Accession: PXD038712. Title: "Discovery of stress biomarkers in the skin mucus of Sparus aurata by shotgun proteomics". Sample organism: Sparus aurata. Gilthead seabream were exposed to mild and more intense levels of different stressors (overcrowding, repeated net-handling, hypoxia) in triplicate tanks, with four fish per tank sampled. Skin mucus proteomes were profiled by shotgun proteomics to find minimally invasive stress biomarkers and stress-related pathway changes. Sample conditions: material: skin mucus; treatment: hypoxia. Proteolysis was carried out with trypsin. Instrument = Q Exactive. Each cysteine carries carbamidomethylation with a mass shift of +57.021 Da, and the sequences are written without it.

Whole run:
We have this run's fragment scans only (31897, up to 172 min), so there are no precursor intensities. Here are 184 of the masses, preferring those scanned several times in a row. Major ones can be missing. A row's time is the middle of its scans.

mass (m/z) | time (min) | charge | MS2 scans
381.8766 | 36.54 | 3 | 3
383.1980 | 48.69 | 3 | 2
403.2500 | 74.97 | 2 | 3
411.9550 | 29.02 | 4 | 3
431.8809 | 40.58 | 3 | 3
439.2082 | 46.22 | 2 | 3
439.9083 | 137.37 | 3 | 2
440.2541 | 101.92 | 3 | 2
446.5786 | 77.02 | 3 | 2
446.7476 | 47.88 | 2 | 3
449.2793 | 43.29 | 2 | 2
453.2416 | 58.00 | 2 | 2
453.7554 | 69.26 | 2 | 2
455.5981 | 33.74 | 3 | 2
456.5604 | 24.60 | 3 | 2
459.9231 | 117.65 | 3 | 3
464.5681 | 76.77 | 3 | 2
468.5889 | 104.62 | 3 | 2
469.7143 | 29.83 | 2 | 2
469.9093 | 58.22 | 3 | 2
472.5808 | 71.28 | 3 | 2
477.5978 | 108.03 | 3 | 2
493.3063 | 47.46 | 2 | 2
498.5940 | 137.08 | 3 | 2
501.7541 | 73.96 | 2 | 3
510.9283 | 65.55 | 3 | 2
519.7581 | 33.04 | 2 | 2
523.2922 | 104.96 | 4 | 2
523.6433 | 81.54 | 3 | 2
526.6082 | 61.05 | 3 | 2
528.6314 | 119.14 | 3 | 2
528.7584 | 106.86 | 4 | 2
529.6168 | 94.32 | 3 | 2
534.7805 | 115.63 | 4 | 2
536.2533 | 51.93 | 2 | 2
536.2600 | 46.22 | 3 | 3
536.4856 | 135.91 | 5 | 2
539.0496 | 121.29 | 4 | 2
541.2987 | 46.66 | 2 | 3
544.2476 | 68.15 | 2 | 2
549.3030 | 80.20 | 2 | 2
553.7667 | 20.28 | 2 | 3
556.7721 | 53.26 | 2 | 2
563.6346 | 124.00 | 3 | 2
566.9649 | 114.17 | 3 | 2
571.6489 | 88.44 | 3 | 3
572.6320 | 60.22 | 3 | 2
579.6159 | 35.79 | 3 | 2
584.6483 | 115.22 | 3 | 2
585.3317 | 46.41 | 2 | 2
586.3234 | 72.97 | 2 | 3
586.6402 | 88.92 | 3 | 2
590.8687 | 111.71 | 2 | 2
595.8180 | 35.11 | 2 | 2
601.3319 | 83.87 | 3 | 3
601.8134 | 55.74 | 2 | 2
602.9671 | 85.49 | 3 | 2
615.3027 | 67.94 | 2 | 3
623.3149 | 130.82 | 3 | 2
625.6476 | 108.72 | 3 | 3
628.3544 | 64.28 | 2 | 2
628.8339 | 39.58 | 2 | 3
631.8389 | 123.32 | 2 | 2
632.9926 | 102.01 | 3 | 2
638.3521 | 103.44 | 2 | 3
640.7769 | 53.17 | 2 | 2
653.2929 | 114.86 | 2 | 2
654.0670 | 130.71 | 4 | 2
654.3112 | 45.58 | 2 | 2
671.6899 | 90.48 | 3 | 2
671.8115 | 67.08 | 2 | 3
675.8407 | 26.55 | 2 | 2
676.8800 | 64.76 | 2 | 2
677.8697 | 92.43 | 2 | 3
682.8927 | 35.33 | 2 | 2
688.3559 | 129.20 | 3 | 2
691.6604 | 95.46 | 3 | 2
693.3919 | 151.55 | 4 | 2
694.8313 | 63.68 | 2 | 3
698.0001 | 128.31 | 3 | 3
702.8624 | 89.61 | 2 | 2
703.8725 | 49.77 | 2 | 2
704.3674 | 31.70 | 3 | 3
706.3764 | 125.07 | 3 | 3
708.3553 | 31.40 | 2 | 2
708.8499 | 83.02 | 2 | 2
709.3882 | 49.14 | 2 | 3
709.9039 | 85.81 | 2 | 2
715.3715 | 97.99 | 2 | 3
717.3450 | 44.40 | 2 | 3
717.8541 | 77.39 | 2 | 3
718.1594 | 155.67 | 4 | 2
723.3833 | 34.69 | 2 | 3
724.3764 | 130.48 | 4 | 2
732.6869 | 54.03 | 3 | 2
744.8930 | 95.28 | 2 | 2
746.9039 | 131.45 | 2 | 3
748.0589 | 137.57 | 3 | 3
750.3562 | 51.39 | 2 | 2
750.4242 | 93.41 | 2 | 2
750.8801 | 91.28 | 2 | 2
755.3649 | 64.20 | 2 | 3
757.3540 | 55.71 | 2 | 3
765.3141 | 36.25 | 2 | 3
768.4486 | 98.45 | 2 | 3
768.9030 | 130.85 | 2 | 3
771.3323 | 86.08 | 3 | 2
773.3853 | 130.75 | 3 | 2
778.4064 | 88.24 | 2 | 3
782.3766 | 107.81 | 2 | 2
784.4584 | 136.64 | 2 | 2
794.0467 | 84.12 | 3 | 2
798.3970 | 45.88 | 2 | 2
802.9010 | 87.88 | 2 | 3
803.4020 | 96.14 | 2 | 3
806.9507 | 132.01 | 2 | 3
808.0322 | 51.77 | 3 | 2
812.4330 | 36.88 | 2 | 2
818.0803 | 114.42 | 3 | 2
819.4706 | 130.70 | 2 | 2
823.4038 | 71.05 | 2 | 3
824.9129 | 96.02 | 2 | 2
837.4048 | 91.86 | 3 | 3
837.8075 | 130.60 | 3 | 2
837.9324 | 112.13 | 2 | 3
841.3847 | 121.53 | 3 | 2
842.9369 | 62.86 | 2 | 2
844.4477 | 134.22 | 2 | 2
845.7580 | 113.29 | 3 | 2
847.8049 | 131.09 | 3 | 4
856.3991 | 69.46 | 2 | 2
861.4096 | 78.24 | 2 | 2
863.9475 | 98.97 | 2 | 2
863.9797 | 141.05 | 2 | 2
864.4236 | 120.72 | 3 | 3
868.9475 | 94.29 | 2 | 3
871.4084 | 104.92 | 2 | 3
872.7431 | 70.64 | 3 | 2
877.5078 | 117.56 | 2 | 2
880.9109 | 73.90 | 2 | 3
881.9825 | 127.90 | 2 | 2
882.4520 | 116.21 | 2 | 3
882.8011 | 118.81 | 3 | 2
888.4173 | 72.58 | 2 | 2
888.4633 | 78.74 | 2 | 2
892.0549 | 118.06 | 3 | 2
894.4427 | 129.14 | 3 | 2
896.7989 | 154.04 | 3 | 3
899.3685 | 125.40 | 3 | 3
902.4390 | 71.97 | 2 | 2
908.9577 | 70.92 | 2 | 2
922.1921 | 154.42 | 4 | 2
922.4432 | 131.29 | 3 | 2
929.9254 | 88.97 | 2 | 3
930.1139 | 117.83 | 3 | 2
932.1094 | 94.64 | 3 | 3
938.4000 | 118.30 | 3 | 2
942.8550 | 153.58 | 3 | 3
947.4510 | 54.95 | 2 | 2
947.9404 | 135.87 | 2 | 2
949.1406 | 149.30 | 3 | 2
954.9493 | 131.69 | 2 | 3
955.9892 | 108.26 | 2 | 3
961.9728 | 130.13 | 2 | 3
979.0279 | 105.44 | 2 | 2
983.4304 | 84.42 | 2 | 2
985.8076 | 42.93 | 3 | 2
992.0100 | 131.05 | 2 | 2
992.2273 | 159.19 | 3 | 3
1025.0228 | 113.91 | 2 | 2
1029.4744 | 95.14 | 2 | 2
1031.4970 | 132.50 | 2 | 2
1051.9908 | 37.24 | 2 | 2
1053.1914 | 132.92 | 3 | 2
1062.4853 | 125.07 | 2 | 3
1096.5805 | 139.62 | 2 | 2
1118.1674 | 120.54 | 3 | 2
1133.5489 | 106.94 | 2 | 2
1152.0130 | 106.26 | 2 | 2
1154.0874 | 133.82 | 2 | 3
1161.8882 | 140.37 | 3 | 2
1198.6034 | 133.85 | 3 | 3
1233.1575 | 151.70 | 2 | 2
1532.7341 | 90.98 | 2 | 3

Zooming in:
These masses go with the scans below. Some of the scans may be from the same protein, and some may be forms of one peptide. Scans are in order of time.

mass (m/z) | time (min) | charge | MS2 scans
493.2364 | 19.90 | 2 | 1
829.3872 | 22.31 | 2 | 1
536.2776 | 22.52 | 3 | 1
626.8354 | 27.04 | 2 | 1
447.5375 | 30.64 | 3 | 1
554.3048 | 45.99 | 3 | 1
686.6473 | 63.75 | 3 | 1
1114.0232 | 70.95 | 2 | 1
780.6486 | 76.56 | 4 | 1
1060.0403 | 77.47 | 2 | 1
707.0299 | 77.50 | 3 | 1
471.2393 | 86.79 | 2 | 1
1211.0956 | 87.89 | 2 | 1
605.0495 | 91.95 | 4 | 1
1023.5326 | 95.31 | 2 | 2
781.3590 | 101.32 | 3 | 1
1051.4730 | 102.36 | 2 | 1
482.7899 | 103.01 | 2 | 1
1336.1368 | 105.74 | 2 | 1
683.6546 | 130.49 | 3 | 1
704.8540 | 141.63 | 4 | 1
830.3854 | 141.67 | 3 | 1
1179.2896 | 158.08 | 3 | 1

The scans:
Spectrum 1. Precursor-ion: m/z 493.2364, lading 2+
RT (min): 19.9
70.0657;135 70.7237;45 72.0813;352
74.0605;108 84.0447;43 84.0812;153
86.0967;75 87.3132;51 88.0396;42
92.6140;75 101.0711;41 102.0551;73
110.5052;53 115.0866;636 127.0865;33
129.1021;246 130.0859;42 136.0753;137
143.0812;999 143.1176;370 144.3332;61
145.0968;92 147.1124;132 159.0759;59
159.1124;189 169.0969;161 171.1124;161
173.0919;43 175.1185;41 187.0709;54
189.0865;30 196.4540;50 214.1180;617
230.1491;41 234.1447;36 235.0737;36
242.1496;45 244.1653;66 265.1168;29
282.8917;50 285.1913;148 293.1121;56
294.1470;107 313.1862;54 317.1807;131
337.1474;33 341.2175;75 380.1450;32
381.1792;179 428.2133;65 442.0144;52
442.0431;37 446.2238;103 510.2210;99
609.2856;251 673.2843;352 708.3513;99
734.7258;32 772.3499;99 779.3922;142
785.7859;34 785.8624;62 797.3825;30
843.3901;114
Annotated peaks: 72.0813 immonium V, 84.0447 immonium E-H2O, 84.0812 immonium K-NH3, 102.0551 immonium E, 115.0866 a2, 129.1021 y1-H2O, 130.0859 y1-NH3, 136.0753 immonium Y, 143.0812 b2, 143.1176 AV-CO internal, 147.1124 y1, 171.1124 AV internal, 214.1180 b3, 230.1491 y2-CH4SO, 235.0737 SM(ox) internal, 242.1496 AAV internal, 265.1168 YE-CO internal, 285.1913 a4, 293.1121 YE internal, 294.1470 y2, 313.1862 b4, 317.1807 y3-CH4SO, 337.1474 y5^2, 380.1450 YES internal, 381.1792 y3, 446.2238 y4-CH4SO, 510.2210 y4, 609.2856 y5-CH4SO, 673.2843 y5, 708.3513 y6-CH4SO, 772.3499 y6, 779.3922 y7-CH4SO, 843.3901 y7
Sequence: AAAVYESM(ox)K (prob. 99%)

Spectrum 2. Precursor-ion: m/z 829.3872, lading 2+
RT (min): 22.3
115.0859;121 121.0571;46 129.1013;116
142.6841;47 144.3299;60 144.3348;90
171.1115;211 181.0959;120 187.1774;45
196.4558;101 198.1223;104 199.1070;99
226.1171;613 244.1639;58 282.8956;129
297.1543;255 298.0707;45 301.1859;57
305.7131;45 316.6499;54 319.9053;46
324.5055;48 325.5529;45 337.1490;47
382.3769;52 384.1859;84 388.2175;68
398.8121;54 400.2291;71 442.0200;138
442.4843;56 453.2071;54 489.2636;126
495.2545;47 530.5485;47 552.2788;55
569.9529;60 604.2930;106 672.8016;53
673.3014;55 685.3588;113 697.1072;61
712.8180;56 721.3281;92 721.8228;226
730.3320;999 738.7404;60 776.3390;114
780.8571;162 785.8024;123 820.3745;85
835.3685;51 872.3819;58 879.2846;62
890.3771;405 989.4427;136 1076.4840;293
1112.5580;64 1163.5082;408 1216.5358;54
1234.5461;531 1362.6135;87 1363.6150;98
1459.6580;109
Annotated peaks: 129.1013 y1-H2O, 171.1115 a2, 181.0959 b2-H2O, 198.1223 PQ-CO internal, 199.1070 b2, 226.1171 PQ internal, 244.1639 y2, 297.1543 PQA internal, 301.1859 y3, 384.1859 PQAS internal, 388.2175 y4, 489.2636 y5, 495.2545 b5, 604.2930 y6, 672.8016 y14-H2O^2, 673.3014 y14-NH3^2, 721.3281 y15-H2O^2, 721.8228 y15-NH3^2, 730.3320 y15^2, 776.3390 y8, 780.8571 y16^2, 820.3745 parent-H2O^2, 872.3819 y9-H2O, 890.3771 y9, 989.4427 y10, 1076.4840 y11, 1163.5082 y12, 1216.5358 y13-H2O, 1234.5461 y13, 1362.6135 y14, 1363.6150 y14+i, 1459.6580 y15
Sequence: PTPQASSVNGDDTSGPK (prob. 99%)

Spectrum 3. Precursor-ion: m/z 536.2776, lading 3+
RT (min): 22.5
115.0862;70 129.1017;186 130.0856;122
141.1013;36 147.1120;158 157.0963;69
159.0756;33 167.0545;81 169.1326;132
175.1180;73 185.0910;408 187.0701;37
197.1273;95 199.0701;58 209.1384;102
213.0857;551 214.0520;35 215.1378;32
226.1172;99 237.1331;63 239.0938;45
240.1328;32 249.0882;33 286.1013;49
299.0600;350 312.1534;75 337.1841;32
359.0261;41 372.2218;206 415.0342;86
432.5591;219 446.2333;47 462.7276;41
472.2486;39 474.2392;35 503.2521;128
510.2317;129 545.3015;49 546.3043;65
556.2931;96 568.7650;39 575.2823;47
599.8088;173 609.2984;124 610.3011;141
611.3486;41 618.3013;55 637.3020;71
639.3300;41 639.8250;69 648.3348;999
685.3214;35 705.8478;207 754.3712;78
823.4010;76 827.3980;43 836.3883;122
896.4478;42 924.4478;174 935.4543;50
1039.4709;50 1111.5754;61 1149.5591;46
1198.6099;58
Annotated peaks: 129.1017 y1-H2O, 130.0856 y1-NH3, 147.1120 y1, 169.1326 a2, 197.1273 b2, 240.1328 PAA internal, 312.1534 b3, 337.1841 PAAP internal, 372.2218 y3, 432.5591 y13^3, 503.2521 y15^3, 556.2931 y11^2, 599.8088 y12^2, 609.2984 b13-H2O^2, 611.3486 y6, 618.3013 b13^2, 639.3300 y13-H2O^2, 639.8250 y13-NH3^2, 648.3348 y13^2, 705.8478 y14^2, 754.3712 y15^2, 1111.5754 y11, 1198.6099 y12
Sequence: VPDPSGSAERPAAPQK (prob. 99%)

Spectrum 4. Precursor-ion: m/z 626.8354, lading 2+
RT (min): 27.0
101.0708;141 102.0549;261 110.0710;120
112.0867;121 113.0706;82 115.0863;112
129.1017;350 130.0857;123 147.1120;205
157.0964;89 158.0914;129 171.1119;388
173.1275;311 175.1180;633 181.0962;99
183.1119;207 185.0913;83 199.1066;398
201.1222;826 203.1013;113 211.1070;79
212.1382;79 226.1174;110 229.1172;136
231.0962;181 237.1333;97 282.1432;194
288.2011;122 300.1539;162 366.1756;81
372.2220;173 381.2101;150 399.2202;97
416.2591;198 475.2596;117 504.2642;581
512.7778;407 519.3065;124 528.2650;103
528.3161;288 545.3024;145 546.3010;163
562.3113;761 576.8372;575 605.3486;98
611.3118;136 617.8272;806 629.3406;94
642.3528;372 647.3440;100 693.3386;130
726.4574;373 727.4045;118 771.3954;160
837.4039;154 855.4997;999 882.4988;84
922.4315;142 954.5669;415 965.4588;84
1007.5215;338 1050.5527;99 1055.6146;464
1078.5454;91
Annotated peaks: 101.0708 immonium Q, 102.0549 a1, 112.0867 immonium R-NH3, 158.0914 y1-NH3, 175.1180 y1, 201.1222 a2, 211.1070 b2-H2O, 229.1172 b2, 288.2011 y2, 416.2591 y3, 504.2642 y8-NH3^2, 512.7778 y8^2, 545.3024 y4, 562.3113 y9^2, 611.3118 b5, 617.8272 parent-H2O^2, 642.3528 y5, 771.3954 y6, 837.4039 b7, 965.4588 b8, 1007.5215 y8-NH3, 1050.5527 a9, 1078.5454 b9
Sequence: EVPREPEQLR (prob. 99%)
Further peaks fit a co-eluting peptide: TPTVEVVRPQK [z=2] - 147.1120 y1, 199.1066 b2, 300.1539 b3, 372.2220 y3, 399.2202 b4, 528.2650 b5, 726.4574 y6, 855.4997 y7, 882.4988 b8, 954.5669 y8, 1055.6146 y9

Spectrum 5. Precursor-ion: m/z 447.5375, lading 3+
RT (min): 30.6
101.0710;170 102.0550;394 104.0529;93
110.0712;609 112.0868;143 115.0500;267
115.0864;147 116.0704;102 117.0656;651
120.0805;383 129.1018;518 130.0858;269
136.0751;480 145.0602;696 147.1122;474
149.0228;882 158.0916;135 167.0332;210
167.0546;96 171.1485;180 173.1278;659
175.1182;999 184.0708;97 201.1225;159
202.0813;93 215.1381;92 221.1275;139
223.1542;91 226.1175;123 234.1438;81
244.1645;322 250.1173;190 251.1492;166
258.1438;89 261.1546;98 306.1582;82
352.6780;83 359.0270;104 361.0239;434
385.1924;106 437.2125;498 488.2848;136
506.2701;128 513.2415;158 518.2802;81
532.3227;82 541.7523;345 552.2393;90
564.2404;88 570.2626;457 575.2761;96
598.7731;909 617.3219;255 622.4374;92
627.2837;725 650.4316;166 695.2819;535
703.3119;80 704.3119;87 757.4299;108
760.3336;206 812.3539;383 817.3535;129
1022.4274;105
Annotated peaks: 112.0868 immonium R-NH3, 115.0500 GG internal, 117.0656 a2, 120.0805 immonium F, 136.0751 immonium Y, 145.0602 b2, 158.0916 y1-NH3, 175.1182 y1, 184.0708 b3-H2O, 202.0813 b3, 437.2125 y3, 513.2415 y8^2, 541.7523 y9^2, 552.2393 y4, 570.2626 y10^2, 598.7731 y11^2, 627.2837 y12^2, 812.3539 y6
Sequence: SGGGGGRPYDFDR (prob. 99%)

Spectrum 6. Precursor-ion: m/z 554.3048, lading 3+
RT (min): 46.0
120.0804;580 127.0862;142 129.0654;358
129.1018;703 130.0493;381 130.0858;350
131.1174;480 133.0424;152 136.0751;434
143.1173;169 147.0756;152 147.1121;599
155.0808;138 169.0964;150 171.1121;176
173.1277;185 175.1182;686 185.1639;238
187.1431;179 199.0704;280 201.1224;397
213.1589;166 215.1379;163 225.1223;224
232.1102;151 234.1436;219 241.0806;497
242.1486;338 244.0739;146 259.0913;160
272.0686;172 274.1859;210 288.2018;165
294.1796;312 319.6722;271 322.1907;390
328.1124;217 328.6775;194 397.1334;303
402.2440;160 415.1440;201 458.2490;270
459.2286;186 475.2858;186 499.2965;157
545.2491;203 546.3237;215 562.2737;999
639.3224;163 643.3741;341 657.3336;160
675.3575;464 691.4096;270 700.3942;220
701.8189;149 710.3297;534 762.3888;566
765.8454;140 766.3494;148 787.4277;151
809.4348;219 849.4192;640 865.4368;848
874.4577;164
Annotated peaks: 129.1018 y1-H2O, 130.0858 y1-NH3, 147.1121 y1, 234.1436 y2, 322.1907 y6^2, 328.6775 b6-H2O^2, 458.2490 b4-H2O, 459.2286 b4-NH3, 475.2858 y4, 546.3237 y5, 643.3741 y6, 657.3336 b6-NH3, 700.3942 y7, 787.4277 y8, 874.4577 y9
Sequence: QPLHPTLSSGPAIQSK (prob. 99%)

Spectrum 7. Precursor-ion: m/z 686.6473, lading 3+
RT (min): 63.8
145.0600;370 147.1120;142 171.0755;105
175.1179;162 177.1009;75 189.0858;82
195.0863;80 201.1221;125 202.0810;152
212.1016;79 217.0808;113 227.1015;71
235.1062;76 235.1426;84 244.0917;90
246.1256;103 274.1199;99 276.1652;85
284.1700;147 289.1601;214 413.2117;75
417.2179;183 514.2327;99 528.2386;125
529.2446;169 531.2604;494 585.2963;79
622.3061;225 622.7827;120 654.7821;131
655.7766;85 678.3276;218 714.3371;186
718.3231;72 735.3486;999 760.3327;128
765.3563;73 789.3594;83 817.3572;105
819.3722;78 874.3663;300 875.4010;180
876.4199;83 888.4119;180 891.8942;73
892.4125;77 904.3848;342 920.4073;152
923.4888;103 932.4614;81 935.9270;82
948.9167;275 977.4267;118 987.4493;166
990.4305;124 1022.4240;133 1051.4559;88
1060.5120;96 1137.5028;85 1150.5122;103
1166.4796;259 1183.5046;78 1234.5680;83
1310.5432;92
Annotated peaks: 145.0600 b2, 175.1179 y1, 202.0810 b3, 289.1601 y3, 417.2179 y4, 514.2327 y5-NH3, 529.2446 b7, 531.2604 y5, 678.3276 y6, 718.3231 y7-NH3, 735.3486 y7, 789.3594 b9, 904.3848 b10, 1051.4559 b11, 1166.4796 b12
Sequence: SGGGGGRPYDFDRGFNQGGR picked at isotope +1 (prob. 98%)

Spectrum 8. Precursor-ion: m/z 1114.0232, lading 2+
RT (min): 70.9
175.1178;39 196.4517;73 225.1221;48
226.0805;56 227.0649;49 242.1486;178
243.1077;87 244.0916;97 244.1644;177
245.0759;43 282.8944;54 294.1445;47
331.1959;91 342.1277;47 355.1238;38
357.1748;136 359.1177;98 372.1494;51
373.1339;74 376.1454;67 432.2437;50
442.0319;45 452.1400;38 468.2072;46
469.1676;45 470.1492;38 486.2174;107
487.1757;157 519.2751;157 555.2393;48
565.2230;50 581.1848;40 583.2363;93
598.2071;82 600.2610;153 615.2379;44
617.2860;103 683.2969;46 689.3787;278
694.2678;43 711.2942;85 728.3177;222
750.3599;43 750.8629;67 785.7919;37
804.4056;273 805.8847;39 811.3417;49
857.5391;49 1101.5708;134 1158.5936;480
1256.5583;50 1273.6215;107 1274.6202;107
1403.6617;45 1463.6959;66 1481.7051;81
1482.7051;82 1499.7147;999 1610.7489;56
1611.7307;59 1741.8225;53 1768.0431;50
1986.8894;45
Annotated peaks: 225.1221 b2-NH3, 227.0649 DE-H2O internal, 242.1486 b2, 243.1077 NQ internal, 244.0916 QD internal, 244.1644 y2, 245.0759 DE internal, 331.1959 y3, 342.1277 PED internal, 355.1238 QDE-H2O internal, 357.1748 b3, 359.1177 DEN internal, 372.1494 ENQ internal, 373.1339 QDE internal, 432.2437 y4, 468.2072 b4-H2O, 486.2174 b4, 487.1757 QDEN internal, 519.2751 y5, 583.2363 b5-NH3, 600.2610 b5, 689.3787 y7, 711.2942 b6-NH3, 728.3177 b6, 750.3599 y15^2, 750.8629 y15^2+i, 804.4056 y8, 1101.5708 y11, 1158.5936 y12, 1273.6215 y13, 1274.6202 y13+i, 1481.7051 y15-H2O, 1482.7051 y15-H2O+i, 1499.7147 y15, 1610.7489 y16-NH3, 1741.8225 y17
Sequence: IQDENQPEDGPSIDGLSTSPK (prob. 99%)

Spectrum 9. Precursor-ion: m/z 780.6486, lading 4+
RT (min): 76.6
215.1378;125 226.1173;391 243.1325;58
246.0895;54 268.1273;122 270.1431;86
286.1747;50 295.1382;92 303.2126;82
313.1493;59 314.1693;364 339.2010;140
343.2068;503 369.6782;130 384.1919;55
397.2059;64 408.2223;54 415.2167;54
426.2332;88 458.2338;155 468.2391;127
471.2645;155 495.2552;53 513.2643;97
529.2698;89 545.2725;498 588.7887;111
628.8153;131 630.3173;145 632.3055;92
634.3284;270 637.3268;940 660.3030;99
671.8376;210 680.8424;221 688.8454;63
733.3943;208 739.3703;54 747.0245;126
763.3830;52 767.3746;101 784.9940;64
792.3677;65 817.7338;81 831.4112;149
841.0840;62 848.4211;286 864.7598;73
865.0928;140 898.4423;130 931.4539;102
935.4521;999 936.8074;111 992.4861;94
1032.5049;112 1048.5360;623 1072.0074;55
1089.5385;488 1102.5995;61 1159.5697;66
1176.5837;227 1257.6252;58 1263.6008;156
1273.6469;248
Annotated peaks: 226.1173 GPA internal, 270.1431 TAP internal, 286.1747 a3, 314.1693 b3, 384.1919 y7^2, 415.2167 AELT internal, 458.2338 y4, 468.2391 y9^2, 529.2698 y5, 545.2725 y11^2, 588.7887 y12^2, 630.3173 y6, 632.3055 y13^2, 688.8454 y14^2, 739.3703 y15^2, 767.3746 y7, 831.4112 y17^2, 841.0840 y25^3, 864.7598 y26^3, 865.0928 y26^3+i, 898.4423 y27^3, 992.4861 y10, 1089.5385 y11, 1263.6008 y13
Sequence: LAELTAAYRPSPSTPSTLSSPGPAHTAPGER (prob. 99%)

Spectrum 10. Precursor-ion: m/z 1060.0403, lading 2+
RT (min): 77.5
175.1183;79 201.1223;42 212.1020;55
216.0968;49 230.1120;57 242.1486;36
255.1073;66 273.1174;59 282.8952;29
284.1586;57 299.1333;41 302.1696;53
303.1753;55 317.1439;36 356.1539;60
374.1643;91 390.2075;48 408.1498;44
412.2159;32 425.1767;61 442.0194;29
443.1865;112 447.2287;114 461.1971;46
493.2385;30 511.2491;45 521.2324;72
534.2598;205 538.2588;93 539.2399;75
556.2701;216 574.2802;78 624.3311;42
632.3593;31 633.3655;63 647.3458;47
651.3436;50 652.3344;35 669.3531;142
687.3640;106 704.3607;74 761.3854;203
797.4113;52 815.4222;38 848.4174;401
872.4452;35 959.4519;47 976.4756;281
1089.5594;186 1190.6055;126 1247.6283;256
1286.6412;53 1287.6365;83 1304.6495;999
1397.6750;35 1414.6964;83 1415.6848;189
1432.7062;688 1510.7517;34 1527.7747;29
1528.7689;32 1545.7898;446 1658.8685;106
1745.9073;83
Annotated peaks: 175.1183 y1, 201.1223 SL internal, 212.1020 QT-H2O internal, 216.0968 SQ internal, 230.1120 QT internal, 242.1486 LQ internal, 255.1073 b3-H2O, 273.1174 b3, 284.1586 TSL-H2O internal, 299.1333 SQT-H2O internal, 302.1696 TSL internal, 303.1753 y2, 317.1439 SQT internal, 356.1539 b4-H2O, 374.1643 b4, 390.2075 y3, 443.1865 b5-H2O, 447.2287 y4, 461.1971 b5, 534.2598 y5, 556.2701 b6-H2O, 574.2802 b6, 647.3458 y6, 669.3531 b7-H2O, 687.3640 b7, 704.3607 y7, 761.3854 y8, 797.4113 b8-H2O, 815.4222 b8, 848.4174 y9, 872.4452 b9, 959.4519 y10-NH3, 976.4756 y10, 1089.5594 y11, 1190.6055 y12, 1247.6283 y13, 1286.6412 y14-H2O, 1287.6365 y14-H2O+i, 1304.6495 y14, 1414.6964 y15-H2O, 1432.7062 y15, 1527.7747 y16-H2O, 1528.7689 y16-NH3, 1545.7898 y16, 1658.8685 y17, 1745.9073 y18
Sequence: GSQTSLLQGGTLQSGGLSGSQR (prob. 99%)

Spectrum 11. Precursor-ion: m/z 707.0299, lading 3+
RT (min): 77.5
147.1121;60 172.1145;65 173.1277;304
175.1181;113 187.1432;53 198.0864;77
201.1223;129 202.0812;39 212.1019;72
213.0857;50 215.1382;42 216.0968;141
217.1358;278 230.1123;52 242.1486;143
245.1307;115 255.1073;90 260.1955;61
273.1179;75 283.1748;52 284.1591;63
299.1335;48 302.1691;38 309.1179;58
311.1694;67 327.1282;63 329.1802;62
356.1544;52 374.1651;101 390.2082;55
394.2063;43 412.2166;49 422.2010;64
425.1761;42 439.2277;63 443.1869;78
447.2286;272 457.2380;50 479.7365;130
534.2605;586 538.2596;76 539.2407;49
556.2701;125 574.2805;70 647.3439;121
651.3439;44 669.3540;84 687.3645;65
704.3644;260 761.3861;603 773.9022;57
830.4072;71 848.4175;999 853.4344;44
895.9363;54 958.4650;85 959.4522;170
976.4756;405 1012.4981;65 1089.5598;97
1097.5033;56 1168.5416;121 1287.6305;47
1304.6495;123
Same neutral mass as scan 10, at another charge and at about the same time. Shared peaks include that scan's y5, y6, y7, y8, y9, y10, y11 and y14.
Annotated peaks: 173.1277 SL-CO internal, 175.1181 y1, 187.1432 TL-CO internal, 198.0864 SQ-H2O internal, 201.1223 SL internal, 202.0812 SGG internal, 212.1019 QT-H2O internal, 215.1382 TL internal, 216.0968 SQ internal, 230.1123 QT internal, 242.1486 LQ internal, 255.1073 b3-H2O, 273.1179 b3, 284.1591 TSL-H2O internal, 302.1691 TSL internal, 311.1694 LQS-H2O internal, 329.1802 LQS internal, 356.1544 b4-H2O, 374.1651 b4, 390.2082 y3, 443.1869 b5-H2O, 447.2286 y4, 479.7365 y10-H2O^2, 534.2605 y5, 556.2701 b6-H2O, 574.2805 b6, 647.3439 y6, 669.3540 b7-H2O, 687.3645 b7, 704.3644 y7, 761.3861 y8, 830.4072 y9-H2O, 848.4175 y9, 958.4650 y10-H2O, 959.4522 y10-NH3, 976.4756 y10, 1012.4981 b11-H2O, 1089.5598 y11, 1287.6305 y14-NH3, 1304.6495 y14
Sequence: GSQTSLLQGGTLQSGGLSGSQR (prob. 99%)

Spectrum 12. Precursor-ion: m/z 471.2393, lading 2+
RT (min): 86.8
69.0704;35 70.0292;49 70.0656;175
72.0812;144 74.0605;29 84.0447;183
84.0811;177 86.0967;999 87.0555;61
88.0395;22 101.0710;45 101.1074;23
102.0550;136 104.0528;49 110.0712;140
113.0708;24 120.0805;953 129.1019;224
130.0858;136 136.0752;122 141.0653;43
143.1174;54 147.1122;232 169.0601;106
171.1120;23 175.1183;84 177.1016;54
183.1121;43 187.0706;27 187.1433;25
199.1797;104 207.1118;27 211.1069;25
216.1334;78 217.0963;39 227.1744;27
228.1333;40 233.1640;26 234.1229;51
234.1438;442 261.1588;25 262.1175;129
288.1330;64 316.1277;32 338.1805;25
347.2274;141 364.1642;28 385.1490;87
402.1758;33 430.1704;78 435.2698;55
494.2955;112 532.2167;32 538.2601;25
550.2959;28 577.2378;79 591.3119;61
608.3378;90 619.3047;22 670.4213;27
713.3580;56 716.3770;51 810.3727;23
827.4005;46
Annotated peaks: 84.0447 immonium E-H2O, 84.0811 immonium K-NH3, 86.0967 immonium L/I, 87.0555 immonium N, 101.1074 immonium K, 102.0550 a1, 120.0805 immonium F, 129.1019 y1-H2O, 130.0858 y1-NH3, 147.1122 y1, 169.0601 b2-H2O, 187.0706 b2, 216.1334 y2-H2O, 233.1640 FL-CO internal, 234.1229 FN-CO internal, 234.1438 y2, 261.1588 FL internal, 262.1175 FN internal, 316.1277 b3-H2O, 347.2274 y3, 430.1704 b4-H2O, 494.2955 y4, 577.2378 b5-H2O, 591.3119 y5-NH3, 608.3378 y5
Sequence: EGFNFLSK (prob. 99%)

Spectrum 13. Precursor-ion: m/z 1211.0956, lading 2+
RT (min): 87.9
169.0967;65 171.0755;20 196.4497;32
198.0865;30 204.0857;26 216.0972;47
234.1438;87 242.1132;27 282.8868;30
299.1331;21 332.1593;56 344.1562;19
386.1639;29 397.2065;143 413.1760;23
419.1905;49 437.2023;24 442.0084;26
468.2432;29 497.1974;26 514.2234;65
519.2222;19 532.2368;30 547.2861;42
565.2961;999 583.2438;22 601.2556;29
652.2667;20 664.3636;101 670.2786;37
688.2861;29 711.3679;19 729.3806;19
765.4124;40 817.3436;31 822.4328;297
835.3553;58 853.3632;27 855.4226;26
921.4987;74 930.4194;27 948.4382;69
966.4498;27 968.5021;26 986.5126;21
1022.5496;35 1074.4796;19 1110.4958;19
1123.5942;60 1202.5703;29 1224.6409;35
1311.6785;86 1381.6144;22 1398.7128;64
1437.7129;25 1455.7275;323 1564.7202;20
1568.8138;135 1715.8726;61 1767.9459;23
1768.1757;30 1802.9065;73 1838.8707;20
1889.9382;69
Annotated peaks: 169.0967 PA internal, 171.0755 b2-H2O, 198.0865 SQ-H2O internal, 216.0972 SQ internal, 234.1438 y2, 242.1132 b3-H2O, 299.1331 b4-H2O, 332.1593 PAY internal, 344.1562 AGSQ internal, 386.1639 b5-H2O, 397.2065 y3, 419.1905 PAYS internal, 468.2432 y4, 514.2234 b6-H2O, 532.2368 b6, 547.2861 y5-H2O, 565.2961 y5, 601.2556 b7-H2O, 664.3636 y6, 688.2861 b8-H2O, 765.4124 y7, 822.4328 y8, 835.3553 b9-H2O, 853.3632 b9, 921.4987 y9, 948.4382 b10-H2O, 966.4498 b10, 1022.5496 y10, 1110.4958 b12, 1123.5942 y11, 1202.5703 parent-NH3^2, 1224.6409 y12, 1311.6785 y13, 1381.6144 b15-H2O, 1398.7128 y14, 1437.7129 y15-H2O, 1455.7275 y15, 1568.8138 y16, 1715.8726 y17, 1802.9065 y18, 1838.8707 b20-H2O, 1889.9382 y19
Sequence: TSAGSQSSFLGSSTTTVGTVPAYSK (prob. 99%)

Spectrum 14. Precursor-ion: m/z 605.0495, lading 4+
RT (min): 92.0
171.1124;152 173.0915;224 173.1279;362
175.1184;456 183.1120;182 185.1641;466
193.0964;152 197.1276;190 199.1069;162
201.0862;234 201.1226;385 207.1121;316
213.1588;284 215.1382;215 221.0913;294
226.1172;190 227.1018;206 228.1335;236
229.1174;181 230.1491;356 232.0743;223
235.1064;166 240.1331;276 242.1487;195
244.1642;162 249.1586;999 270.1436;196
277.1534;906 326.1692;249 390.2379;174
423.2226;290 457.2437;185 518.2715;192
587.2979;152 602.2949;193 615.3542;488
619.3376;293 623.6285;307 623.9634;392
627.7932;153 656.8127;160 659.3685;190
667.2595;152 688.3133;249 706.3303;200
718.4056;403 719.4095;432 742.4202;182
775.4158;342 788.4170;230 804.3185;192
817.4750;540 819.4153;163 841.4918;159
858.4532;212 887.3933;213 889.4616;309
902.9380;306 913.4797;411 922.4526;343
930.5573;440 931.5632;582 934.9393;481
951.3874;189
Annotated peaks: 175.1184 y1, 193.0964 a2, 221.0913 b2, 623.6285 y16^3, 623.9634 y16^3+i, 667.2595 y5, 688.3133 y11^2, 804.3185 y6, 887.3933 y7-CH4SO, 902.9380 y16-CH4SO^2, 934.9393 y16^2, 951.3874 y7
Sequence: YGVTKPPLDAPEVVFHCQM(ox)GR (prob. 90%)

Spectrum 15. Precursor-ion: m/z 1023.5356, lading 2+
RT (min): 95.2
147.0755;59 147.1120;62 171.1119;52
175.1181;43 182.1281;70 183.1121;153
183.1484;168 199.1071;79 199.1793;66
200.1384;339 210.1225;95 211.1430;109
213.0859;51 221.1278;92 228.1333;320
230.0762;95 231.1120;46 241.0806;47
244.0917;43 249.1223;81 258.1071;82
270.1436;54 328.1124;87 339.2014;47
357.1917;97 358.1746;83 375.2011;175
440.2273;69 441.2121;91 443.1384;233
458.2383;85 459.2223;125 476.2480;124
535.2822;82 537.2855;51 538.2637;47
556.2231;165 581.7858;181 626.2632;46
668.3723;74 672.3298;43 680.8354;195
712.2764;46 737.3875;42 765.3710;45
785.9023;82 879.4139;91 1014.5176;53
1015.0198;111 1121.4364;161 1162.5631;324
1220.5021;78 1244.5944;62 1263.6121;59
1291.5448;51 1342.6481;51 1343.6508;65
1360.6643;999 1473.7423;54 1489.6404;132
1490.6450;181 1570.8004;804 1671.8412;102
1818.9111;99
Annotated peaks: 171.1119 TP-CO internal, 175.1181 y1, 183.1484 PL-CO internal, 199.1071 TP internal, 200.1384 a2, 210.1225 b2-H2O, 211.1430 PL internal, 221.1278 FT-CO internal, 228.1333 b2, 231.1120 FT-H2O internal, 249.1223 FT internal, 357.1917 b3-H2O, 358.1746 b3-NH3, 375.2011 b3, 458.2383 b4-H2O, 459.2223 b4-NH3, 476.2480 b4, 535.2822 y5, 581.7858 y11^2, 668.3723 b6-H2O, 680.8354 y13^2, 765.3710 y7, 785.9023 y15^2, 879.4139 y8, 1014.5176 parent-H2O^2, 1015.0198 parent-NH3^2, 1162.5631 y11, 1263.6121 y12, 1342.6481 y13-H2O, 1343.6508 y13-H2O+i, 1360.6643 y13, 1473.7423 y14, 1570.8004 y15, 1671.8412 y16, 1818.9111 y17
Sequence: QVFTPLPTPSVNTESSVSR (prob. 90%)

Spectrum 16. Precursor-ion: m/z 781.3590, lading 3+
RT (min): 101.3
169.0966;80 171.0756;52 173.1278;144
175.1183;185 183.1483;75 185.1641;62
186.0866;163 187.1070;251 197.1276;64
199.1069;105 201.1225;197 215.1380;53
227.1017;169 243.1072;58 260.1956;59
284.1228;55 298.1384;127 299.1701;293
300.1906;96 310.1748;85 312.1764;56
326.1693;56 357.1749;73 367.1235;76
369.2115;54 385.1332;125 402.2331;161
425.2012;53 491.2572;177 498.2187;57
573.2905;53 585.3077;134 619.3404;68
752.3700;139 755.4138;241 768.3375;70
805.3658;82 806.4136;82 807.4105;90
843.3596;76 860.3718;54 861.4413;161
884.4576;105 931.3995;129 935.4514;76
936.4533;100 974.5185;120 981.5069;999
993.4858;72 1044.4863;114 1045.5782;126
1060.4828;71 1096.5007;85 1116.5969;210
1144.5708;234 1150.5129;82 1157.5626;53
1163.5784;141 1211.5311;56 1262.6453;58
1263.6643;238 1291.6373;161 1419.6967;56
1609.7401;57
Annotated peaks: 169.0966 b2-H2O, 175.1183 y1, 187.1070 b2, 243.1072 NGA internal, 284.1228 PEG internal, 312.1764 y2, 357.1749 b4-H2O, 491.2572 y9^2, 585.3077 y5, 755.4138 y7, 884.4576 y8, 981.5069 y9, 1144.5708 y10, 1291.6373 y11, 1419.6967 y13
Sequence: SVSTMDGMNGAFYPEGLSSVHR (prob. 90%)

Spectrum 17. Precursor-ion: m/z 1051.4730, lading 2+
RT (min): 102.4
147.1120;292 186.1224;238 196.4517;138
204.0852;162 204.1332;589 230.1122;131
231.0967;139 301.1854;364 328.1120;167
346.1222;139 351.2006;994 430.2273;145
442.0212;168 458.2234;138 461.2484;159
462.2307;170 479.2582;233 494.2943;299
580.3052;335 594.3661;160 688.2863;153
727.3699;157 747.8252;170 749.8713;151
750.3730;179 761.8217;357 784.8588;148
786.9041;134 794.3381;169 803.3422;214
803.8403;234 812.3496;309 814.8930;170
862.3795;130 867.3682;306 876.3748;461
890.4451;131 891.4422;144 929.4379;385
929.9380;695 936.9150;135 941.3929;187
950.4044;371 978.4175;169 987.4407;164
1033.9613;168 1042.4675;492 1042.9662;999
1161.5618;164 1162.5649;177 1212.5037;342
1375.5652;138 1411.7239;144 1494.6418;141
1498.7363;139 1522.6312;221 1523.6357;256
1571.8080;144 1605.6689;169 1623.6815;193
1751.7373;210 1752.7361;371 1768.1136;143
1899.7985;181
Annotated peaks: 147.1120 y1, 186.1224 y2-H2O, 204.1332 y2, 230.1122 TQ internal, 231.0967 TE internal, 328.1120 b3-H2O, 346.1222 b3, 351.2006 y3, 461.2484 y4-H2O, 462.2307 y4-NH3, 479.2582 y4, 580.3052 y5, 688.2863 b11^2, 727.3699 y6, 749.8713 y12^2, 750.3730 y12^2+i, 761.8217 b12^2, 803.3422 b13-H2O^2, 803.8403 b13-H2O^2+i, 812.3496 b13^2, 867.3682 b14-H2O^2, 876.3748 b14^2, 929.4379 y15^2, 929.9380 y15^2+i, 978.4175 b16^2, 1042.4675 parent-H2O^2, 1042.9662 parent-NH3^2, 1161.5618 y9, 1162.5649 y9+i, 1212.5037 b10, 1375.5652 b11, 1494.6418 a12, 1498.7363 y12, 1522.6312 b12, 1523.6357 b12+i, 1605.6689 b13-H2O, 1623.6815 b13, 1751.7373 b14, 1752.7361 b14+i
Sequence: EDTEESHLRDYFTQFGK (prob. 99%)

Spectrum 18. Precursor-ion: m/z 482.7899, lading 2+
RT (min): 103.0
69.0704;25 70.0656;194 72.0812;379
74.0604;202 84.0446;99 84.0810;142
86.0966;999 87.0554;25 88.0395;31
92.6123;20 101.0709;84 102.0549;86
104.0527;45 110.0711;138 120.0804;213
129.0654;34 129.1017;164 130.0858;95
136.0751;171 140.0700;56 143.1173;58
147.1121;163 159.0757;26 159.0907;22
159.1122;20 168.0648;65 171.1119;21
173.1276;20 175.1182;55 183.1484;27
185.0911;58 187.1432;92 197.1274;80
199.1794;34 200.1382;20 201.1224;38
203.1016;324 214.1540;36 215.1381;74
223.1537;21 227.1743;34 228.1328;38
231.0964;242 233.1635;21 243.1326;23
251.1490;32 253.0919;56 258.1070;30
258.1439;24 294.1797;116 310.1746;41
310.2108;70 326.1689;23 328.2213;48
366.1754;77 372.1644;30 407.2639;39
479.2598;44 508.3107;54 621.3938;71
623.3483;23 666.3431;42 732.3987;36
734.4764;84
Annotated peaks: 74.0604 a1, 84.0446 immonium E-H2O, 84.0810 immonium K-NH3, 86.0966 immonium L/I, 102.0549 immonium E, 120.0804 immonium F, 129.1017 y1-H2O, 130.0858 y1-NH3, 147.1121 y1, 187.1432 LT-CO internal, 197.1274 LT-H2O internal, 199.1794 IL-CO internal, 203.1016 a2, 215.1381 LT internal, 227.1743 IL internal, 231.0964 b2, 243.1326 EI internal, 294.1797 y2, 310.2108 ILT-H2O internal, 326.1689 b3-H2O, 328.2213 ILT internal, 407.2639 y3, 508.3107 y4, 621.3938 y5, 734.4764 y6
Sequence: TEILTIFK (prob. 99%)

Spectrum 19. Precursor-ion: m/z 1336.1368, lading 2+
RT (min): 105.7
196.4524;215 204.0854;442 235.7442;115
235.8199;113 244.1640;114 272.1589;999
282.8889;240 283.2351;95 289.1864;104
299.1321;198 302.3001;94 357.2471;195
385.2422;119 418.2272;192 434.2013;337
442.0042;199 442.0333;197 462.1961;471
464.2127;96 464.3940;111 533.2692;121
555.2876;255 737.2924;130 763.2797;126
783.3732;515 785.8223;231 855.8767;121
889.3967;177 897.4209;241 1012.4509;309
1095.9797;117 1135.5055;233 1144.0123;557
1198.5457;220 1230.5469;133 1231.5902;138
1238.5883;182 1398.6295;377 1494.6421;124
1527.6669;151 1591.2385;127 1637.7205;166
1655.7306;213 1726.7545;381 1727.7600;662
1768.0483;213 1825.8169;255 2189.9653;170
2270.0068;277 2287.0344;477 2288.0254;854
Annotated peaks: 244.1640 a3, 272.1589 b3, 289.1864 y3, 299.1321 PSN internal, 357.2471 a4, 385.2422 b4, 418.2272 y4, 462.1961 PSNY internal, 464.2127 SNYV internal, 555.2876 y5, 783.3732 y7, 897.4209 y8, 1012.4509 y9, 1135.5055 y21-NH3^2, 1144.0123 y21^2, 1198.5457 y11, 1398.6295 y13, 1637.7205 y15-H2O, 1655.7306 y15, 1726.7545 y16, 1727.7600 y16+i, 1825.8169 y17, 2189.9653 y20, 2270.0068 y21-NH3, 2287.0344 y21, 2288.0254 y21+i
Sequence: TGLIPSNYVAEQAESVDNPMHEAAK (prob. 99%)

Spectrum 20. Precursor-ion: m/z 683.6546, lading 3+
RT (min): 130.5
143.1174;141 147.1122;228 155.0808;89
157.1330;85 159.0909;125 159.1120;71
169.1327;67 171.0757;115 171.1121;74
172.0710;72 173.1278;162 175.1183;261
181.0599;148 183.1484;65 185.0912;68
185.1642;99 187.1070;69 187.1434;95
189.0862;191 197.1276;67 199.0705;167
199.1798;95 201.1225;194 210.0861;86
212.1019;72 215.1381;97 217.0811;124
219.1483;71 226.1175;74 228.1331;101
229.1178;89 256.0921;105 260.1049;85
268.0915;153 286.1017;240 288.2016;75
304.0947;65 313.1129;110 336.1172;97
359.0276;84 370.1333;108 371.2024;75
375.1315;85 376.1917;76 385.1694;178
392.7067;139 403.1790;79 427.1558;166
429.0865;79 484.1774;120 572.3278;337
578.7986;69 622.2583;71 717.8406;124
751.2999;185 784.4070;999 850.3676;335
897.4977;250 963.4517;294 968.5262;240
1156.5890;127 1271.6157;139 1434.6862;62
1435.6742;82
Annotated peaks: 143.1174 GI-CO internal, 171.1121 GI internal, 172.0710 GGG internal, 175.1183 y1, 189.0862 a2, 199.0705 b2-H2O, 217.0811 b2, 228.1331 GGI internal, 256.0921 b3-H2O, 260.1049 GMA internal, 288.2016 y2, 304.0947 DGM internal, 313.1129 b4-H2O, 336.1172 YDG internal, 370.1333 b5-H2O, 375.1315 DGMA internal, 392.7067 y6^2, 427.1558 b6-H2O, 484.1774 b7-H2O, 572.3278 y4, 578.7986 y10^2, 717.8406 y12^2, 784.4070 y6, 897.4977 y7, 968.5262 y8, 1156.5890 y10, 1271.6157 y11, 1434.6862 y12
Sequence: ESGGGGGIYDGMALPDHFLR (prob. 99%)

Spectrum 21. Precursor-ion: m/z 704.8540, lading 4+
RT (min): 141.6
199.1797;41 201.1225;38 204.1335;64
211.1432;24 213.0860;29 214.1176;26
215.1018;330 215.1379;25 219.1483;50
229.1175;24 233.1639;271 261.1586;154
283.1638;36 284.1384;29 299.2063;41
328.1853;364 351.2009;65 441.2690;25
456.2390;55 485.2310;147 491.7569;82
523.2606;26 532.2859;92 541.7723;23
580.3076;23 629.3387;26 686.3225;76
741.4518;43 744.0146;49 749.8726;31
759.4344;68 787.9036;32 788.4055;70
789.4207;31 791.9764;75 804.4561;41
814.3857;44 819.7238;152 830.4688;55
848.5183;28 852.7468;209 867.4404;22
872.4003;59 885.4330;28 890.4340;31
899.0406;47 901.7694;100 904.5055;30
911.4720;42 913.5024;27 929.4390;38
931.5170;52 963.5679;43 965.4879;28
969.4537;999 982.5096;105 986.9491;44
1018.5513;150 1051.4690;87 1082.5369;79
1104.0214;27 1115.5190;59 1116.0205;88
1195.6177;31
Compared with scan 17, the neutral mass is about 714.46 Da heavier. The peaks in common include scan 17's y2, y3, y5, y12^2 and y15^2.
Annotated peaks: 204.1335 y2, 214.1176 VGG internal, 233.1639 a2, 261.1586 b2, 299.2063 GIK internal, 351.2009 y3, 580.3076 y5, 744.0146 y18^3, 749.8726 y12^2, 814.3857 y13^2, 819.7238 y21^3, 852.7468 y22^3, 890.4340 y7, 901.7694 y23^3, 929.4390 y15^2, 986.9491 y16^2, 1051.4690 y17^2, 1115.5190 y18^2, 1116.0205 y18^2+i
Sequence: IFVGGIKEDTEESHLRDYFTQFGK (prob. 99%)
Further peaks fit a co-eluting peptide: DVLLPWYNAYR [z=2] - 215.1018 b2, 328.1853 b3, 441.2690 b4, 523.2606 y4, 686.3225 y5, 872.4003 y6, 969.4537 y7, 1082.5369 y8, 1195.6177 y9

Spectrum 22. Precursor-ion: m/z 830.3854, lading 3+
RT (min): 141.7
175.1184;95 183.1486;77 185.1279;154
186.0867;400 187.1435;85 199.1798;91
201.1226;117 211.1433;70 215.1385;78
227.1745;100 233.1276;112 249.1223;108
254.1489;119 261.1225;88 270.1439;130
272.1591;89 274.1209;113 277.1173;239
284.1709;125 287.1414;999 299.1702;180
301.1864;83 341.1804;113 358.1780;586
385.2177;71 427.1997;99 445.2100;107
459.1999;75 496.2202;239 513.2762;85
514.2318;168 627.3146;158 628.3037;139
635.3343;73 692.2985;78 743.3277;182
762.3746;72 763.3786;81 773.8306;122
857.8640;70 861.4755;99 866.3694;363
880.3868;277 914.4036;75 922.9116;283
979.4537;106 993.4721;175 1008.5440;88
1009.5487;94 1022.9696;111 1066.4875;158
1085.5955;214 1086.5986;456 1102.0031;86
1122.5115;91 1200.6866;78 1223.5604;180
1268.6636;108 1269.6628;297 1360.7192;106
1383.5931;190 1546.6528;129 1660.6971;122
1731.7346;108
Annotated peaks: 185.1279 LA internal, 186.0867 AN internal, 199.1798 LL-CO internal, 201.1226 SL internal, 227.1745 LL internal, 254.1489 LAS-H2O internal, 272.1591 LAS internal, 284.1709 y2, 287.1414 b2, 299.1702 LAN internal, 358.1780 b3, 385.2177 y3, 427.1997 b4-H2O, 445.2100 b4, 513.2762 y4, 514.2318 b5-H2O, 627.3146 b6-H2O, 628.3037 y5, 692.2985 y11^2, 743.3277 y6, 773.8306 y12^2, 857.8640 y14-NH3^2, 866.3694 y14^2, 880.3868 y7, 914.4036 y15-NH3^2, 922.9116 y15^2, 979.4537 y16^2, 993.4721 y8, 1022.9696 y17^2, 1066.4875 y18^2, 1102.0031 y19^2, 1122.5115 y9, 1223.5604 y10, 1383.5931 y11, 1546.6528 y12, 1660.6971 y13, 1731.7346 y14
Sequence: (ac)-MLASSLLANYCTELHDDQTHK (prob. 99%)

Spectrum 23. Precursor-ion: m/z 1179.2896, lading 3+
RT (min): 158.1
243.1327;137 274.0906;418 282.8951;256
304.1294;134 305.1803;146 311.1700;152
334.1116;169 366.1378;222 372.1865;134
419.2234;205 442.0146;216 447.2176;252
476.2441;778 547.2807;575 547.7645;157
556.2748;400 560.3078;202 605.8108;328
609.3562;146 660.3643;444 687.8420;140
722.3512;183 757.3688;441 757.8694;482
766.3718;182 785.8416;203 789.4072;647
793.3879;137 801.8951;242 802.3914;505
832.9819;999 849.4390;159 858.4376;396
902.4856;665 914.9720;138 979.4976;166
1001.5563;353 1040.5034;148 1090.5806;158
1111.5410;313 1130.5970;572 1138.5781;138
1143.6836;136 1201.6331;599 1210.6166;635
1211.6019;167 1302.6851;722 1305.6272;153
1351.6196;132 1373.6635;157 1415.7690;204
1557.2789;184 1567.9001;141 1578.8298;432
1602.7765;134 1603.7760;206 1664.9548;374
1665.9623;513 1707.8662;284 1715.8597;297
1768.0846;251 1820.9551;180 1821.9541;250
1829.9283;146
Annotated peaks: nothing assigned
Sequence: no reliable match

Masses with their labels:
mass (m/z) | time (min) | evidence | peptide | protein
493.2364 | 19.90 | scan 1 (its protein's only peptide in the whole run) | AAAVYESM(ox)K | DHRS11 (rests on one peptide)
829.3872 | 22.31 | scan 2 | PTPQASSVNGDDTSGPK | fyb1b
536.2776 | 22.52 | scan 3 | VPDPSGSAERPAAPQK | ZMYND8
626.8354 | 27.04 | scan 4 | EVPREPEQLR | HNRNPA1L2
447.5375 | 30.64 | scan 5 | SGGGGGRPYDFDR | HNRNPA1L2
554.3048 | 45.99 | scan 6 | QPLHPTLSSGPAIQSK | fyb1b
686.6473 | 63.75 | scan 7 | SGGGGGRPYDFDRGFNQGGR picked at isotope +1 | HNRNPA1L2
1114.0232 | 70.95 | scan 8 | IQDENQPEDGPSIDGLSTSPK | ARFGAP2
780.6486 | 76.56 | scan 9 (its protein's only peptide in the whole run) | LAELTAAYRPSPSTPSTLSSPGPAHTAPGER | PCIF1 (rests on one peptide)
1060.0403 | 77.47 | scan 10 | GSQTSLLQGGTLQSGGLSGSQR | Desmoglein-2-like (A0A671UTI0)
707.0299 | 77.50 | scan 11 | GSQTSLLQGGTLQSGGLSGSQR | Desmoglein-2-like (A0A671UTI0)
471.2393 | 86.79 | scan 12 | EGFNFLSK | ATG7
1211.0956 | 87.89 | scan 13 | TSAGSQSSFLGSSTTTVGTVPAYSK | Desmoglein-2-like (A0A671UTI0)
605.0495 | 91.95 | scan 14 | YGVTKPPLDAPEVVFHCQM(ox)GR | tstd1
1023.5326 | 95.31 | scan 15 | QVFTPLPTPSVNTESSVSR | a variant or close relative of Desmoglein-2-like (A0A671UTI0)
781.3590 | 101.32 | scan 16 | SVSTMDGMNGAFYPEGLSSVHR | Desmoglein-2-like (A0A671UTI0)
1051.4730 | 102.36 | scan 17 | EDTEESHLRDYFTQFGK | HNRNPA1L2
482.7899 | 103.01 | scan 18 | TEILTIFK | ARFGAP2
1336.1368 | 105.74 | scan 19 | TGLIPSNYVAEQAESVDNPMHEAAK | OSTF1
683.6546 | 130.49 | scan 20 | ESGGGGGIYDGMALPDHFLR | Desmoglein-2-like (A0A671UTI0)
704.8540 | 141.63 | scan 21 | IFVGGIKEDTEESHLRDYFTQFGK | HNRNPA1L2
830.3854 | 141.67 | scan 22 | (ac)-MLASSLLANYCTELHDDQTHK | hk2
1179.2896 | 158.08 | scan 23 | unknown | -

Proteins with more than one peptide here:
- Scans 2 and 6: 2 peptides of FYN-binding protein 1-like (fyb1b, A0A671XXE0). These scans cover residues 35-50 and 283-299 of its 778 residues.
- Scans 4, 5, 7, 17 and 21: 5 peptides of Heterogeneous nuclear ribonucleoprotein A1b (HNRNPA1L2, A0A671X7L2). These scans cover residues 4-13, 106-129 and 197-216 of its 344 residues.
- Scans 8 and 18: 2 peptides of ADP-ribosylation factor GTPase-activating protein 2 (ARFGAP2, A0A671XEL3). These scans cover residues 8-15 and 190-210 of its 548 residues.
- Scans 10, 11, 13, 15, 16 and 20: 5 peptides of Desmoglein-2-like (LOC115592030, A0A671UTI0) or of its close relatives.